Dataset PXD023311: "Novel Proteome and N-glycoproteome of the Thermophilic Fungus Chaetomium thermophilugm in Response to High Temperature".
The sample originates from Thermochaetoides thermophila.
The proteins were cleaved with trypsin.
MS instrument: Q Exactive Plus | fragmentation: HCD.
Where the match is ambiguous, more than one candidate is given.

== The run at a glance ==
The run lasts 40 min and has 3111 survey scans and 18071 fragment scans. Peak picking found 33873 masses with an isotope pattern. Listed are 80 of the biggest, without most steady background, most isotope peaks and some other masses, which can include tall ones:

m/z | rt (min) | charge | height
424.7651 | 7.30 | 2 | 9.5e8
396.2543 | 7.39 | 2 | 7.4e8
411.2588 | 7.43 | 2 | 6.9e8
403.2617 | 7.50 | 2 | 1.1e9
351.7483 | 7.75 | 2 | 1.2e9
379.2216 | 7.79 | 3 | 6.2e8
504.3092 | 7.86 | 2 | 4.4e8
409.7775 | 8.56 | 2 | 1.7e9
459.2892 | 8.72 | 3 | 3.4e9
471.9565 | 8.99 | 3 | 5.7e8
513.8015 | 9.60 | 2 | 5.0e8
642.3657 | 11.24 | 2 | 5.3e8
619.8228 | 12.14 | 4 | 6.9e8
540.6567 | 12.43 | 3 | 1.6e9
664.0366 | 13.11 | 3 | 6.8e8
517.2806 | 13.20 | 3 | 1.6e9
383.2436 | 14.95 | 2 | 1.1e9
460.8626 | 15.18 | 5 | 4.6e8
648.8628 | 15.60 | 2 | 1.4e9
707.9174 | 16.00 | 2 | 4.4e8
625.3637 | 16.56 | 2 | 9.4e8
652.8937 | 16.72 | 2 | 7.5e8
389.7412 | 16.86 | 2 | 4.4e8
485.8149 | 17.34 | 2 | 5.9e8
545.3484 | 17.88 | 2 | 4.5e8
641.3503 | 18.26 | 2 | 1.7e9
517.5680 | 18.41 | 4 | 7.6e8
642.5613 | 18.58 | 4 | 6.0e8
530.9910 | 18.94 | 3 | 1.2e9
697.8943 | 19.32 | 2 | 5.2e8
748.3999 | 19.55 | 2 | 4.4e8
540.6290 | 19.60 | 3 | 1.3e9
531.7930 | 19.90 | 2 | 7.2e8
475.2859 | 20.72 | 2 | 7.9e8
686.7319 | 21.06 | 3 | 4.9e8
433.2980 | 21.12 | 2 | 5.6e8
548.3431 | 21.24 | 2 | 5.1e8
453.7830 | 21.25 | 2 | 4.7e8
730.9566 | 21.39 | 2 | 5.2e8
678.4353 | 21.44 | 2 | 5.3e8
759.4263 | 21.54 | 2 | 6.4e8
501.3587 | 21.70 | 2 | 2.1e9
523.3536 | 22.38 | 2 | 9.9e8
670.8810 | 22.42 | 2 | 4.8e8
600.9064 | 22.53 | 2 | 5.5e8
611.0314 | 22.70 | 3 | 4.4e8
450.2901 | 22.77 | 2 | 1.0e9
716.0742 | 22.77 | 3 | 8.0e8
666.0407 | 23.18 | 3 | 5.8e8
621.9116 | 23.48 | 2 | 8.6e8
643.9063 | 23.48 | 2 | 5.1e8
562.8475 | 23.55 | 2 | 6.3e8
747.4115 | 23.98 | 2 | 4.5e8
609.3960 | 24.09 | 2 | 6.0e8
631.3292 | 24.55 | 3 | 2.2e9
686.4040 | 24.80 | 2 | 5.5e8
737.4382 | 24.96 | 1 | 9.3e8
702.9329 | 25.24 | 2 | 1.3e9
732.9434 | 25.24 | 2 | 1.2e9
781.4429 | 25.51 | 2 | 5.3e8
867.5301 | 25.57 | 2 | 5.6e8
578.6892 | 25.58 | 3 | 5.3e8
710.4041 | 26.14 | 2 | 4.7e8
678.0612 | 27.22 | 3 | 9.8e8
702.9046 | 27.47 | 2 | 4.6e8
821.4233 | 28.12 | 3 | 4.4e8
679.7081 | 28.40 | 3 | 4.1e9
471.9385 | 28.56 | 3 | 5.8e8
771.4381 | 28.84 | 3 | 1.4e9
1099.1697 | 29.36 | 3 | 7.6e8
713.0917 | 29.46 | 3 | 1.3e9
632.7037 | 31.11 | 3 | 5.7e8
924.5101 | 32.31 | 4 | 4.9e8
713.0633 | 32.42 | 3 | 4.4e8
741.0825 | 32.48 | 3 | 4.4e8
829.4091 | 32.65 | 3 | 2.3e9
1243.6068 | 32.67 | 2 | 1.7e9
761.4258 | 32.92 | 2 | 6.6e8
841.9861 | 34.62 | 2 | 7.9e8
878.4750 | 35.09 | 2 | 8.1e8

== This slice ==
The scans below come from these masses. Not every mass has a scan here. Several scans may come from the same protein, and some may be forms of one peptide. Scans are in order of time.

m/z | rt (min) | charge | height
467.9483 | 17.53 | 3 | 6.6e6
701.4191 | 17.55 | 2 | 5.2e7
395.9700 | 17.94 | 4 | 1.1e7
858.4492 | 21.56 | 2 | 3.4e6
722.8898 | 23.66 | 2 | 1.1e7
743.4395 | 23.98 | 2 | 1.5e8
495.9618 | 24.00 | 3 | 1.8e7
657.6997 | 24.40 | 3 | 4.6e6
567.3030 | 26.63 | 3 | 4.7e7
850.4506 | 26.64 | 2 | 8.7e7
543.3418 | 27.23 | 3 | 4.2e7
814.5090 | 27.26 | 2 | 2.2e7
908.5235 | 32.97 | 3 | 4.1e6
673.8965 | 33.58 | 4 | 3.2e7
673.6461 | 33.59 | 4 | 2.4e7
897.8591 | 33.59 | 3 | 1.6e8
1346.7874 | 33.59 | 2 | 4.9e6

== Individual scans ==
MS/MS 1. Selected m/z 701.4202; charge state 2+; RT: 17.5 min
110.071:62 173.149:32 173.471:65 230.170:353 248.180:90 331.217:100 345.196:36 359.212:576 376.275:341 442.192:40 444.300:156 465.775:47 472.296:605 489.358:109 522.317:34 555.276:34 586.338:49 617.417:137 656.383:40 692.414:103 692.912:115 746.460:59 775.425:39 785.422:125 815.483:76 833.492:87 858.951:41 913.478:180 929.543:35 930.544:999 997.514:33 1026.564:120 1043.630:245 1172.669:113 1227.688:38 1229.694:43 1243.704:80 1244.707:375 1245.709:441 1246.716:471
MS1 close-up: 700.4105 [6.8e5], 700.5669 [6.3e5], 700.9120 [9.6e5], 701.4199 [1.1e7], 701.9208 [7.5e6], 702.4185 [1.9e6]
Putative peptide: (tmt)-ELPSEQIK(tmt) (99%)
Marked peaks: {"whole tag": 230.170, "a1": 331.217, "b1": 359.212, "y1": 376.275, "internal PSEQ": 442.192, "a2": 444.300, "y6^2": 465.775, "b2": 472.296, "y2": 489.358, "y7^2": 522.317, "internal PSEQI": 555.276, "y3": 617.417, "b4": 656.383, "parent-H2O^2": 692.414, "parent-NH3^2": 692.912, "y4": 746.460, "b5": 785.422, "y5-H2O": 815.483, "y5": 833.492, "b6": 913.478, "y6": 930.544, "b7": 1026.564, "y7": 1043.630}

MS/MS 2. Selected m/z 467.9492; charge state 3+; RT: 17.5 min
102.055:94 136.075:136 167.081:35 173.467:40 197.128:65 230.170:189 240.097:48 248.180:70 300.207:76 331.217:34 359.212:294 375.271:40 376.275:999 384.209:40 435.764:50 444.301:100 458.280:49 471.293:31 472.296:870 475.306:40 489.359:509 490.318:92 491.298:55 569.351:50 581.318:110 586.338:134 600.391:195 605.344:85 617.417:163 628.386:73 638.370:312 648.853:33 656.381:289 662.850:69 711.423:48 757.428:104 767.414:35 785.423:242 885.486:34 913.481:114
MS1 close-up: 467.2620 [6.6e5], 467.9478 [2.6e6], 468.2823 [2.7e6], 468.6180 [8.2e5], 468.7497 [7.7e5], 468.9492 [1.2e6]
The same neutral mass as scan 1, in a different charge state and at about the same time. The peaks in common include that scan's b1, b2, b4, b5, b6, y1, y2 and y3.
Putative peptide: (tmt)-ELPSEQIK(tmt) (99%)
Marked peaks: {"immonium E": 102.055, "whole tag": 230.170, "a1": 331.217, "b1": 359.212, "y1": 376.275, "a2": 444.301, "b2": 472.296, "y2": 489.359, "b3": 569.351, "y3-NH3": 600.391, "y3": 617.417, "a4": 628.386, "b4-H2O": 638.370, "b4": 656.381, "a5": 757.428, "b5-H2O": 767.414, "b5": 785.423, "a6": 885.486, "b6": 913.481}

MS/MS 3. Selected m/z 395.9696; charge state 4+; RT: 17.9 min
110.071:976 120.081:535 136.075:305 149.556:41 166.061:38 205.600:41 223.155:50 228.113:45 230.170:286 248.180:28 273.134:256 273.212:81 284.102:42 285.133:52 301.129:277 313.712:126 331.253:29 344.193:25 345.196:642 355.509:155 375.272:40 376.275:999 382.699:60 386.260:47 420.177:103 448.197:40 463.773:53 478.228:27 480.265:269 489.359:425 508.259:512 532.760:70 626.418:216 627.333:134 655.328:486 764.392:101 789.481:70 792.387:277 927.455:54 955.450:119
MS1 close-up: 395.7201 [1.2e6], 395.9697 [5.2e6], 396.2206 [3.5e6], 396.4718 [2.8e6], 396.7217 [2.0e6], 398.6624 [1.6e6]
Putative peptide: (tmt)-DYFHYHIK(tmt) (99%)
Marked peaks: {"immonium H": 110.071, "immonium F": 120.081, "immonium Y": 136.075, "whole tag": 230.170, "internal HY-CO": 273.134, "internal FH": 285.133, "internal HY": 301.129, "y3^2": 313.712, "b1": 345.196, "y1": 376.275, "internal YFH": 448.197, "y5^2": 463.773, "b5^2": 478.228, "a2": 480.265, "y2": 489.359, "b2": 508.259, "y3": 626.418, "a3": 627.333, "b3": 655.328, "a4": 764.392, "y4": 789.481, "b4": 792.387, "a5": 927.455, "b5": 955.450}

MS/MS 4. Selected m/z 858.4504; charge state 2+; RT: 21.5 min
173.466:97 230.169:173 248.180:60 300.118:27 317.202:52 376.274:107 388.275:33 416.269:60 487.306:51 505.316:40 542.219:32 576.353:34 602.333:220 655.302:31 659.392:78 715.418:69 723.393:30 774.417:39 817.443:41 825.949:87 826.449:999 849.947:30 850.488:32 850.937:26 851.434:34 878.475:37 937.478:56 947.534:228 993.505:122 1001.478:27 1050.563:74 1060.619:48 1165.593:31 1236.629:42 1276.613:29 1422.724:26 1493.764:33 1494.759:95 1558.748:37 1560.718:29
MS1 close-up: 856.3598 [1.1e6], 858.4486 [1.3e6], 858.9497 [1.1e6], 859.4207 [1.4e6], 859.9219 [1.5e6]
Putative peptide: (tmt)-SVADIYDM(ox)AEK(tmt) (99%)
Marked peaks: {"whole tag": 230.169, "b1": 317.202, "y1": 376.274, "a2": 388.275, "b2": 416.269, "b3": 487.306, "y2": 505.316, "y3": 576.353, "b4": 602.333, "y4-CH4SO": 659.392, "b5": 715.418, "y4": 723.393, "y5-CH4SO": 774.417, "parent-CH4SO^2": 826.449, "a6": 850.488, "b6": 878.475, "y6-CH4SO": 937.478, "b7": 993.505, "y6": 1001.478, "y7-CH4SO": 1050.563, "y8-CH4SO": 1165.593, "y9-CH4SO": 1236.629}

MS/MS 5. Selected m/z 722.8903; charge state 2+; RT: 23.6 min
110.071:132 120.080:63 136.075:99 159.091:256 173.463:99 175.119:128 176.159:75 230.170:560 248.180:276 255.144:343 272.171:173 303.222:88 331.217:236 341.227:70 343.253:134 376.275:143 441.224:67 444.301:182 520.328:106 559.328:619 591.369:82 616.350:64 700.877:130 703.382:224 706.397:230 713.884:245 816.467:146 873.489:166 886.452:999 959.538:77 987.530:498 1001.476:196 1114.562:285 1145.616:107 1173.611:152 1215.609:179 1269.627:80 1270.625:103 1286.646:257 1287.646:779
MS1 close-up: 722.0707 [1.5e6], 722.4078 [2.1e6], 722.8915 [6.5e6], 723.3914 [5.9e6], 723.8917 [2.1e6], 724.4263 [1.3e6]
Putative peptide: (tmt)-TLN(deam)GSIGNWPR (99%)
Marked peaks: {"immonium W": 159.091, "y1": 175.119, "whole tag": 230.170, "y2-NH3": 255.144, "y2": 272.171, "a1": 303.222, "b1": 331.217, "y3-NH3": 441.224, "b2": 444.301, "b3": 559.328, "b4": 616.350, "b5": 703.382, "parent-H2O^2": 713.884, "b6": 816.467, "b7": 873.489, "y8": 886.452, "a8": 959.538, "b8": 987.530, "y9": 1001.476, "y10": 1114.562, "a9": 1145.616, "b9": 1173.611}

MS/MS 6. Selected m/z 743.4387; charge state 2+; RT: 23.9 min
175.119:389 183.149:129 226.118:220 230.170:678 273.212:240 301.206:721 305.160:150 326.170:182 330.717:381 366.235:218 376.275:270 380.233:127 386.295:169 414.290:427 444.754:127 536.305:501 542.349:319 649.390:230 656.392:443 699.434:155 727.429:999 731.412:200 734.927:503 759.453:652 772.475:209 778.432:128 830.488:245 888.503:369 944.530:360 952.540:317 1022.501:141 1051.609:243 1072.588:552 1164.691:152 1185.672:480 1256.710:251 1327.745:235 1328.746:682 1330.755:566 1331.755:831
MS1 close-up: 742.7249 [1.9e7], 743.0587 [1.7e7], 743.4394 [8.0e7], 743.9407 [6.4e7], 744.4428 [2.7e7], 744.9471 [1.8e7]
Putative peptide: (tmt)-AIQNAPQVLFR (99%)
Marked peaks: {"y1": 175.119, "internal PQ": 226.118, "whole tag": 230.170, "a1": 273.212, "b1": 301.206, "y2-NH3": 305.160, "y6^2": 380.233, "a2": 386.295, "b2": 414.290, "b3": 542.349, "b4": 656.392, "a5": 699.434, "b5": 727.429, "parent-NH3^2": 734.927, "y6": 759.453, "y7": 830.488, "y8": 944.530, "b7": 952.540, "b8": 1051.609, "y9": 1072.588, "b9": 1164.691, "y10": 1185.672}

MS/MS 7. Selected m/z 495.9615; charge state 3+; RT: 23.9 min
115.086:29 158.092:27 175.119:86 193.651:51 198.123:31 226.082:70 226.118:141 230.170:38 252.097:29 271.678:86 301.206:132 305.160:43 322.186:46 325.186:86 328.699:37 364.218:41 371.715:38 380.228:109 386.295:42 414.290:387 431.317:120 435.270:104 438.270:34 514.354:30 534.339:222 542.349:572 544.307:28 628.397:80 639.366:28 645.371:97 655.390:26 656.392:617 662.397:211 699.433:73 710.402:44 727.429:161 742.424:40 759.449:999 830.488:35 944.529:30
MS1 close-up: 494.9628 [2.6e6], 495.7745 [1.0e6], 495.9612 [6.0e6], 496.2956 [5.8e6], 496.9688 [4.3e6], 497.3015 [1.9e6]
The same neutral mass as scan 6, in a different charge state and at about the same time. The peaks in common include that scan's b3, b4, b5, y1, y6, y6^2, y7 and y8.
Putative peptide: (tmt)-AIQNAPQVLFR (99%)
Marked peaks: {"y1-NH3": 158.092, "y1": 175.119, "internal PQ-CO": 198.123, "internal PQ": 226.118, "whole tag": 230.170, "b1": 301.206, "y2-NH3": 305.160, "y2": 322.186, "internal PQV": 325.186, "y6-NH3^2": 371.715, "y6^2": 380.228, "a2": 386.295, "b2": 414.290, "y3": 435.270, "internal PQVL": 438.270, "a3": 514.354, "y4": 534.339, "b3": 542.349, "a4": 628.397, "b4-NH3": 639.366, "y5-NH3": 645.371, "b4": 656.392, "y5": 662.397, "a5": 699.433, "b5-NH3": 710.402, "b5": 727.429, "y6-NH3": 742.424, "y6": 759.449, "y7": 830.488, "y8": 944.529}

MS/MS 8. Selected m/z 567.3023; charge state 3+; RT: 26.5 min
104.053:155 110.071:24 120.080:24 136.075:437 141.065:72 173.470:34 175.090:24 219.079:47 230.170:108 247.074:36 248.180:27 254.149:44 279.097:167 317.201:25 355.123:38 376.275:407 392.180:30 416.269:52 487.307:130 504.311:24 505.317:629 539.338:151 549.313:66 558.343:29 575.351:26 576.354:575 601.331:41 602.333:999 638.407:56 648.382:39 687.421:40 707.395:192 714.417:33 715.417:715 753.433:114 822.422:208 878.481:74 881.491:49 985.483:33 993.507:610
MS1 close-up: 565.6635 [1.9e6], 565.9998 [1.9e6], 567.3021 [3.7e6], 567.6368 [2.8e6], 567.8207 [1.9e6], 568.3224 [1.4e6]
Against scan 4, the neutral mass is about 16.00 Da lighter. The peaks in common include that scan's b3, b4, b5, b6, b7, y1, y2 and y3. Moved by the same mass: that scan's y4 to 707.395, y6 to 985.483.
Putative peptide: (tmt)-SVADIYDMAEK(tmt) (99%)
Marked peaks: {"immonium M": 104.053, "immonium Y": 136.075, "internal DM-CO": 219.079, "whole tag": 230.170, "internal DM": 247.074, "internal YD": 279.097, "b1": 317.201, "y1": 376.275, "internal DIY": 392.180, "b2": 416.269, "b3": 487.307, "y2": 505.317, "y3-H2O": 558.343, "y3": 576.354, "b4": 602.333, "a5": 687.421, "y4": 707.395, "b5": 715.417, "y5": 822.422, "b6": 878.481, "y6": 985.483, "b7": 993.507}

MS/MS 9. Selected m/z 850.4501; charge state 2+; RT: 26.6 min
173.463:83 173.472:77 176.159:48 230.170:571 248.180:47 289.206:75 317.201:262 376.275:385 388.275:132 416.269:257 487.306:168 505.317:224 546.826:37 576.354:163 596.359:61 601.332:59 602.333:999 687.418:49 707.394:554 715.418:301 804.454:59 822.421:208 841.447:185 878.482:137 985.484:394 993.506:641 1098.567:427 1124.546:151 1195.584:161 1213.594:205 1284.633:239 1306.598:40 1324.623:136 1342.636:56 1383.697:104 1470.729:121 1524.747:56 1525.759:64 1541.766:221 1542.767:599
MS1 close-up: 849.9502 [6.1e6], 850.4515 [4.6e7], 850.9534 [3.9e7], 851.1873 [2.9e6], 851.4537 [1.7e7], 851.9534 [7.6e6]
The same neutral mass as scan 8, at another charge and at about the same time. The peaks in common include that scan's b6, b7, y1, y2, y3, y4, y5 and y6.
Putative peptide: (tmt)-SVADIYDMAEK(tmt) (99%)
Marked peaks: {"whole tag": 230.170, "a1": 289.206, "b1": 317.201, "y1": 376.275, "a2": 388.275, "b2": 416.269, "b3": 487.306, "y2": 505.317, "y3": 576.354, "b4": 602.333, "a5": 687.418, "y4": 707.394, "b5": 715.418, "y5": 822.421, "parent-H2O^2": 841.447, "b6": 878.482, "y6": 985.484, "b7": 993.506, "y7": 1098.567, "b8": 1124.546, "b9": 1195.584, "y8": 1213.594, "y9": 1284.633, "b10": 1324.623, "y10": 1383.697}

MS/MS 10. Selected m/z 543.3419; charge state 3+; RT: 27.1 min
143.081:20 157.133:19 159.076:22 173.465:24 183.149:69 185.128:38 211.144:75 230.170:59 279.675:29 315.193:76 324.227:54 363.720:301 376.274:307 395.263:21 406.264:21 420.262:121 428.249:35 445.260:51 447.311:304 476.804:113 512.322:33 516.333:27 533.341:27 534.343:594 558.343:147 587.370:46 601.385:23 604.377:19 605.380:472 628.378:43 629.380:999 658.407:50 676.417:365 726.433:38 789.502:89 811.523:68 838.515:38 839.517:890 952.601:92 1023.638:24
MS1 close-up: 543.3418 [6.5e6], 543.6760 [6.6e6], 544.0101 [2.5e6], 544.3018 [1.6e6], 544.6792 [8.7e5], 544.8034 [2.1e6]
Putative peptide: (tmt)-NTLAPLLAASAK(tmt) (99%)
Marked peaks: {"internal AA": 143.081, "internal LA-CO": 157.133, "internal AS": 159.076, "internal PL-CO": 183.149, "internal LA": 185.128, "internal PL": 211.144, "whole tag": 230.170, "internal PLL": 324.227, "y1": 376.274, "internal LAPL": 395.263, "b2": 445.260, "y2": 447.311, "y3-H2O": 516.333, "y3": 534.343, "b3": 558.343, "y4-H2O": 587.370, "a4": 601.385, "y4": 605.380, "b4": 629.380, "y5-H2O": 658.407, "y5": 676.417, "b5": 726.433, "y6": 789.502, "a6": 811.523, "b6": 839.517, "b7": 952.601, "b8": 1023.638}

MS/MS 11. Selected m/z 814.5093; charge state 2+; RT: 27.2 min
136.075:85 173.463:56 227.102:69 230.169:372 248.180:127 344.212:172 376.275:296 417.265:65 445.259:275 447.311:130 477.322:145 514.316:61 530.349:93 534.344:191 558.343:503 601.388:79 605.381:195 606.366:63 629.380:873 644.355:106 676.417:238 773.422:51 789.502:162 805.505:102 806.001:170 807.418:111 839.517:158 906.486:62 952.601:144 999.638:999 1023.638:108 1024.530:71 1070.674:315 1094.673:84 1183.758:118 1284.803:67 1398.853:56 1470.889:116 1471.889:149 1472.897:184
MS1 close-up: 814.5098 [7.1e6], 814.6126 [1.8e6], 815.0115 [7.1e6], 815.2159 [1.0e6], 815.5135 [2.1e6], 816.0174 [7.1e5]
Same neutral mass as scan 10, in a different charge state and at about the same time. Recurring here: that scan's b7, b8, y1, y2, y3, y4, y5 and y6.
Putative peptide: (tmt)-NTLAPLLAASAK(tmt) (99%)
Marked peaks: {"whole tag": 230.169, "b1": 344.212, "y1": 376.275, "a2": 417.265, "b2": 445.259, "y2": 447.311, "a3": 530.349, "y3": 534.344, "b3": 558.343, "a4": 601.388, "y4": 605.381, "b4": 629.380, "y5": 676.417, "y6": 789.502, "parent-H2O^2": 805.505, "parent-NH3^2": 806.001, "b6": 839.517, "b7": 952.601, "y8": 999.638, "b8": 1023.638, "y9": 1070.674, "b9": 1094.673, "y10": 1183.758, "y11": 1284.803}

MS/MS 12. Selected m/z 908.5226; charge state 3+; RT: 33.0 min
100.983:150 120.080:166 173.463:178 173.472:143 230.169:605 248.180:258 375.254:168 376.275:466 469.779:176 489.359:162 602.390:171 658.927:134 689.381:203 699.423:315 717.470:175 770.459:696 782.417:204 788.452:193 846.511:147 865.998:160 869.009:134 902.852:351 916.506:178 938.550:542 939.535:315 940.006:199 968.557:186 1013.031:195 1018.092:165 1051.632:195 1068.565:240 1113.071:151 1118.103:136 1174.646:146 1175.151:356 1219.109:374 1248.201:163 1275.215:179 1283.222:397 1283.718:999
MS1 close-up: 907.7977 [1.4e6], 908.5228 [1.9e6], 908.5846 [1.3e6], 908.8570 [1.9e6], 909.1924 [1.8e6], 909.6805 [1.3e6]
Putative peptide: (tmt)-QW(diox)LVQAGFSEIK(tmt)EEVIK(tmt) (85%)
Marked peaks: {"immonium F": 120.080, "whole tag": 230.169, "y1": 376.275, "y2": 489.359, "y6^2": 602.390, "y7^2": 658.927, "b3": 689.381, "y4": 717.470, "b4": 788.452, "y5": 846.511, "y11^2": 869.009, "parent-NH3^3": 902.852, "b5": 916.506, "b12^2": 939.535, "y13^2": 968.557, "y14^2": 1018.092, "b14^2": 1068.565, "b15^2": 1118.103, "b16^2": 1174.646, "y16-NH3^2": 1175.151}

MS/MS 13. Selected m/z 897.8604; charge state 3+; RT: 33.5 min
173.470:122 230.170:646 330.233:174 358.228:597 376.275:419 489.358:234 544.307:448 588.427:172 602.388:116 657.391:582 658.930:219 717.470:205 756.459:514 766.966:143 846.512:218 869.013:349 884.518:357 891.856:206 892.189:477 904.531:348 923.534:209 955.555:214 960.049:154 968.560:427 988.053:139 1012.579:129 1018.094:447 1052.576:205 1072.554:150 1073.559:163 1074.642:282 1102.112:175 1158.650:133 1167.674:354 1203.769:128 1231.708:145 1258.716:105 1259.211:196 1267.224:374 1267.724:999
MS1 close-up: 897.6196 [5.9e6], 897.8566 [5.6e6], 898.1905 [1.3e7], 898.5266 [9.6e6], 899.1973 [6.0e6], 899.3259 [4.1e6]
Compared with scan 12, the neutral mass is about 31.99 Da lighter. Recurring here: scan 12's y2, y4, y5, y6^2, y7^2, y11^2, y13^2 and y14^2. Shifted by that mass, divided by the ion's charge: scan 12's b3 to 657.391, b4 to 756.459, b5 to 884.518, b12^2 to 923.534, b14^2 to 1052.576.
Putative peptide: (tmt)-QWLVQAGFSEIK(tmt)EEVIK(tmt) (99%)
Marked peaks: {"whole tag": 230.170, "a1": 330.233, "b1": 358.228, "y1": 376.275, "y2": 489.358, "b2": 544.307, "y3": 588.427, "y6^2": 602.388, "b3": 657.391, "y7^2": 658.930, "y4": 717.470, "b4": 756.459, "y9^2": 766.966, "y5": 846.512, "y11^2": 869.013, "b5": 884.518, "parent-H2O^3": 891.856, "parent-NH3^3": 892.189, "y12^2": 904.531, "b12^2": 923.534, "b6": 955.555, "y13-NH3^2": 960.049, "y13^2": 968.560, "b13^2": 988.053, "b7": 1012.579, "y14^2": 1018.094, "b14^2": 1052.576, "y15^2": 1074.642, "b15^2": 1102.112, "b16^2": 1158.650, "y16^2": 1167.674, "y6": 1203.769}

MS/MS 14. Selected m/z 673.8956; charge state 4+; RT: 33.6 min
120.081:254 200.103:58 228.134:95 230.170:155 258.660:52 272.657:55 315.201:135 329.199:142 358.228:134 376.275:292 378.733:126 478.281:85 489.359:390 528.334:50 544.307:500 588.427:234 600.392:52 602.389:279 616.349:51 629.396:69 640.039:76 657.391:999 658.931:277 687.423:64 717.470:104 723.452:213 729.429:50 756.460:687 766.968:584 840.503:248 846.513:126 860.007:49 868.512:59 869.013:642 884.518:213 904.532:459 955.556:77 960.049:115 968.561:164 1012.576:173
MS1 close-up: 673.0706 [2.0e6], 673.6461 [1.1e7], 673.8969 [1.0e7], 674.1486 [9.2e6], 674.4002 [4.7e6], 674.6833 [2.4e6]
Putative peptide: (tmt)-QWLVQAGFSEIK(tmt)EEVIK(tmt) picked at isotope +1 (99%)
Marked peaks: {"immonium F": 120.081, "internal QA": 200.103, "internal VQ": 228.134, "whole tag": 230.170, "b1": 358.228, "y1": 376.275, "y2": 489.359, "b2": 544.307, "y3": 588.427, "internal EIK(tmt)": 600.392, "y6^2": 602.389, "internal K(tmt)EE": 616.349, "a3": 629.396, "b3": 657.391, "y7^2": 658.931, "internal SEIK(tmt)": 687.423, "y4": 717.470, "y8^2": 723.452, "internal EIK(tmt)E": 729.429, "b4": 756.460, "y9^2": 766.968, "y10^2": 840.503, "y5": 846.513, "y11-H2O^2": 860.007, "y11^2": 869.013, "b5": 884.518, "y12^2": 904.532, "b6": 955.556, "y13-NH3^2": 960.049, "y13^2": 968.561, "b7": 1012.576}

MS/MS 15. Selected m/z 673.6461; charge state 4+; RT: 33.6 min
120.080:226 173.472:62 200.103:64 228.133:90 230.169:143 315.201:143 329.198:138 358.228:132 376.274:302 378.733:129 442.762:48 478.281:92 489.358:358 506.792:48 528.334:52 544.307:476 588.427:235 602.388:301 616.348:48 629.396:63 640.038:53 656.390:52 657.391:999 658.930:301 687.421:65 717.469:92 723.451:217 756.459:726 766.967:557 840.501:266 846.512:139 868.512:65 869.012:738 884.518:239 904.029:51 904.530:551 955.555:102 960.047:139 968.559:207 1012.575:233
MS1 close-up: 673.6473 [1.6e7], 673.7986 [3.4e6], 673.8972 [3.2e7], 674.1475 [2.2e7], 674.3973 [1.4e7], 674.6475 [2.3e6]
Same neutral mass as scan 13, in a different charge state and at about the same time. The peaks in common include scan 13's y4, y5, y6^2, y7^2, y9^2, y11^2, y12^2 and y13^2.
Putative peptide: (tmt)-QWLVQAGFSEIK(tmt)EEVIK(tmt) (99%)
Marked peaks: {"immonium F": 120.080, "internal QA": 200.103, "internal VQ": 228.133, "whole tag": 230.169, "b1": 358.228, "y1": 376.274, "y2": 489.358, "b2": 544.307, "y3": 588.427, "y6^2": 602.388, "internal K(tmt)EE": 616.348, "a3": 629.396, "b3": 657.391, "y7^2": 658.930, "internal SEIK(tmt)": 687.421, "y4": 717.469, "y8^2": 723.451, "b4": 756.459, "y9^2": 766.967, "y10^2": 840.501, "y5": 846.512, "y11^2": 869.012, "b5": 884.518, "y12^2": 904.530, "b6": 955.555, "y13-NH3^2": 960.047, "y13^2": 968.559, "b7": 1012.575}

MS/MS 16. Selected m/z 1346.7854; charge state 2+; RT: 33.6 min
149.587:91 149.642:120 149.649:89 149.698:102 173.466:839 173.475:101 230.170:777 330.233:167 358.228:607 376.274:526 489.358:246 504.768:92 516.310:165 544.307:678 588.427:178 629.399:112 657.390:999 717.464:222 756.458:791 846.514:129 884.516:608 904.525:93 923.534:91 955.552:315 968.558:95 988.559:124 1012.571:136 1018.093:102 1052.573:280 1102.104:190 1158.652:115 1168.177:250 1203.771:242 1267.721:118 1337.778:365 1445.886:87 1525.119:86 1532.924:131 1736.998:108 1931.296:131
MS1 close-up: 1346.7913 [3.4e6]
Putative peptide: (tmt)-QWLVQAGFSEIK(tmt)EEVIK(tmt) picked at isotope +1 (99%)
Marked peaks: {"whole tag": 230.170, "a1": 330.233, "b1": 358.228, "y1": 376.274, "y2": 489.358, "a2": 516.310, "b2": 544.307, "y3": 588.427, "a3": 629.399, "b3": 657.390, "y4": 717.464, "b4": 756.458, "y5": 846.514, "b5": 884.516, "y12^2": 904.525, "b12^2": 923.534, "b6": 955.552, "y13^2": 968.558, "b7": 1012.571, "y14^2": 1018.093, "b14^2": 1052.573, "b15^2": 1102.104, "b16^2": 1158.652, "y6": 1203.771, "parent-NH3^2": 1337.778, "y8": 1445.886, "y9": 1532.924, "y11": 1736.998}

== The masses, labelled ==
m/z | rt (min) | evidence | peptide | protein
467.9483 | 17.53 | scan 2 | (tmt)-ELPSEQIK(tmt) | HCR1
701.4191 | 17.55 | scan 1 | (tmt)-ELPSEQIK(tmt) | HCR1
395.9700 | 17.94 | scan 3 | (tmt)-DYFHYHIK(tmt) | Arp2/3 complex 34 kDa subunit (G0RZM0)
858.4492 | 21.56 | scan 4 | (tmt)-SVADIYDM(ox)AEK(tmt) | Methyltransferase-like protein (G0SCT5)
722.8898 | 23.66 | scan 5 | (tmt)-TLN(deam)GSIGNWPR | Methyltransferase-like protein (G0SCT5)
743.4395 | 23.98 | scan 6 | (tmt)-AIQNAPQVLFR | Arp2/3 complex 34 kDa subunit (G0RZM0)
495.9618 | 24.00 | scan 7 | (tmt)-AIQNAPQVLFR | Arp2/3 complex 34 kDa subunit (G0RZM0)
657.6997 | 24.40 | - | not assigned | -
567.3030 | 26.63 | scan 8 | (tmt)-SVADIYDMAEK(tmt) | Methyltransferase-like protein (G0SCT5)
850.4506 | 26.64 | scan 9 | (tmt)-SVADIYDMAEK(tmt) | Methyltransferase-like protein (G0SCT5)
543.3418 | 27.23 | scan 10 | (tmt)-NTLAPLLAASAK(tmt) | HCR1
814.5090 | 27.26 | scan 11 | (tmt)-NTLAPLLAASAK(tmt) | HCR1
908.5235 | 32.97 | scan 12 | (tmt)-QW(diox)LVQAGFSEIK(tmt)EEVIK(tmt) | Methyltransferase-like protein (G0SCT5)
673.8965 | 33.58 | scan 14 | (tmt)-QWLVQAGFSEIK(tmt)EEVIK(tmt) picked at isotope +1 | Methyltransferase-like protein (G0SCT5)
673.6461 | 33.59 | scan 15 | (tmt)-QWLVQAGFSEIK(tmt)EEVIK(tmt) | Methyltransferase-like protein (G0SCT5)
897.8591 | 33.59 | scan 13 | (tmt)-QWLVQAGFSEIK(tmt)EEVIK(tmt) | Methyltransferase-like protein (G0SCT5)
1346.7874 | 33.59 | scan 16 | (tmt)-QWLVQAGFSEIK(tmt)EEVIK(tmt) picked at isotope +1 | Methyltransferase-like protein (G0SCT5)

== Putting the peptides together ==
- Scans 1, 2, 10 and 11: 2 peptides of Eukaryotic translation initiation factor 3 subunit J (HCR1, G0S3T4, Chaetomium thermophilum). These scans cover residues 180-191 and 209-216 of its 279 residues.
- Scans 3, 6 and 7: 2 peptides of Arp2/3 complex 34 kDa subunit (CTHT_0003440, G0RZM0, Chaetomium thermophilum). These scans cover residues 207-217 and 267-274 of its 319 residues.
- Scans 4, 5, 8, 9, 12, 13, 14, 15 and 16: 3 peptides of Methyltransferase-like protein (CTHT_0058360, G0SCT5, Chaetomium thermophilum). These scans cover residues 143-153, 217-233 and 275-285 of its 301 residues.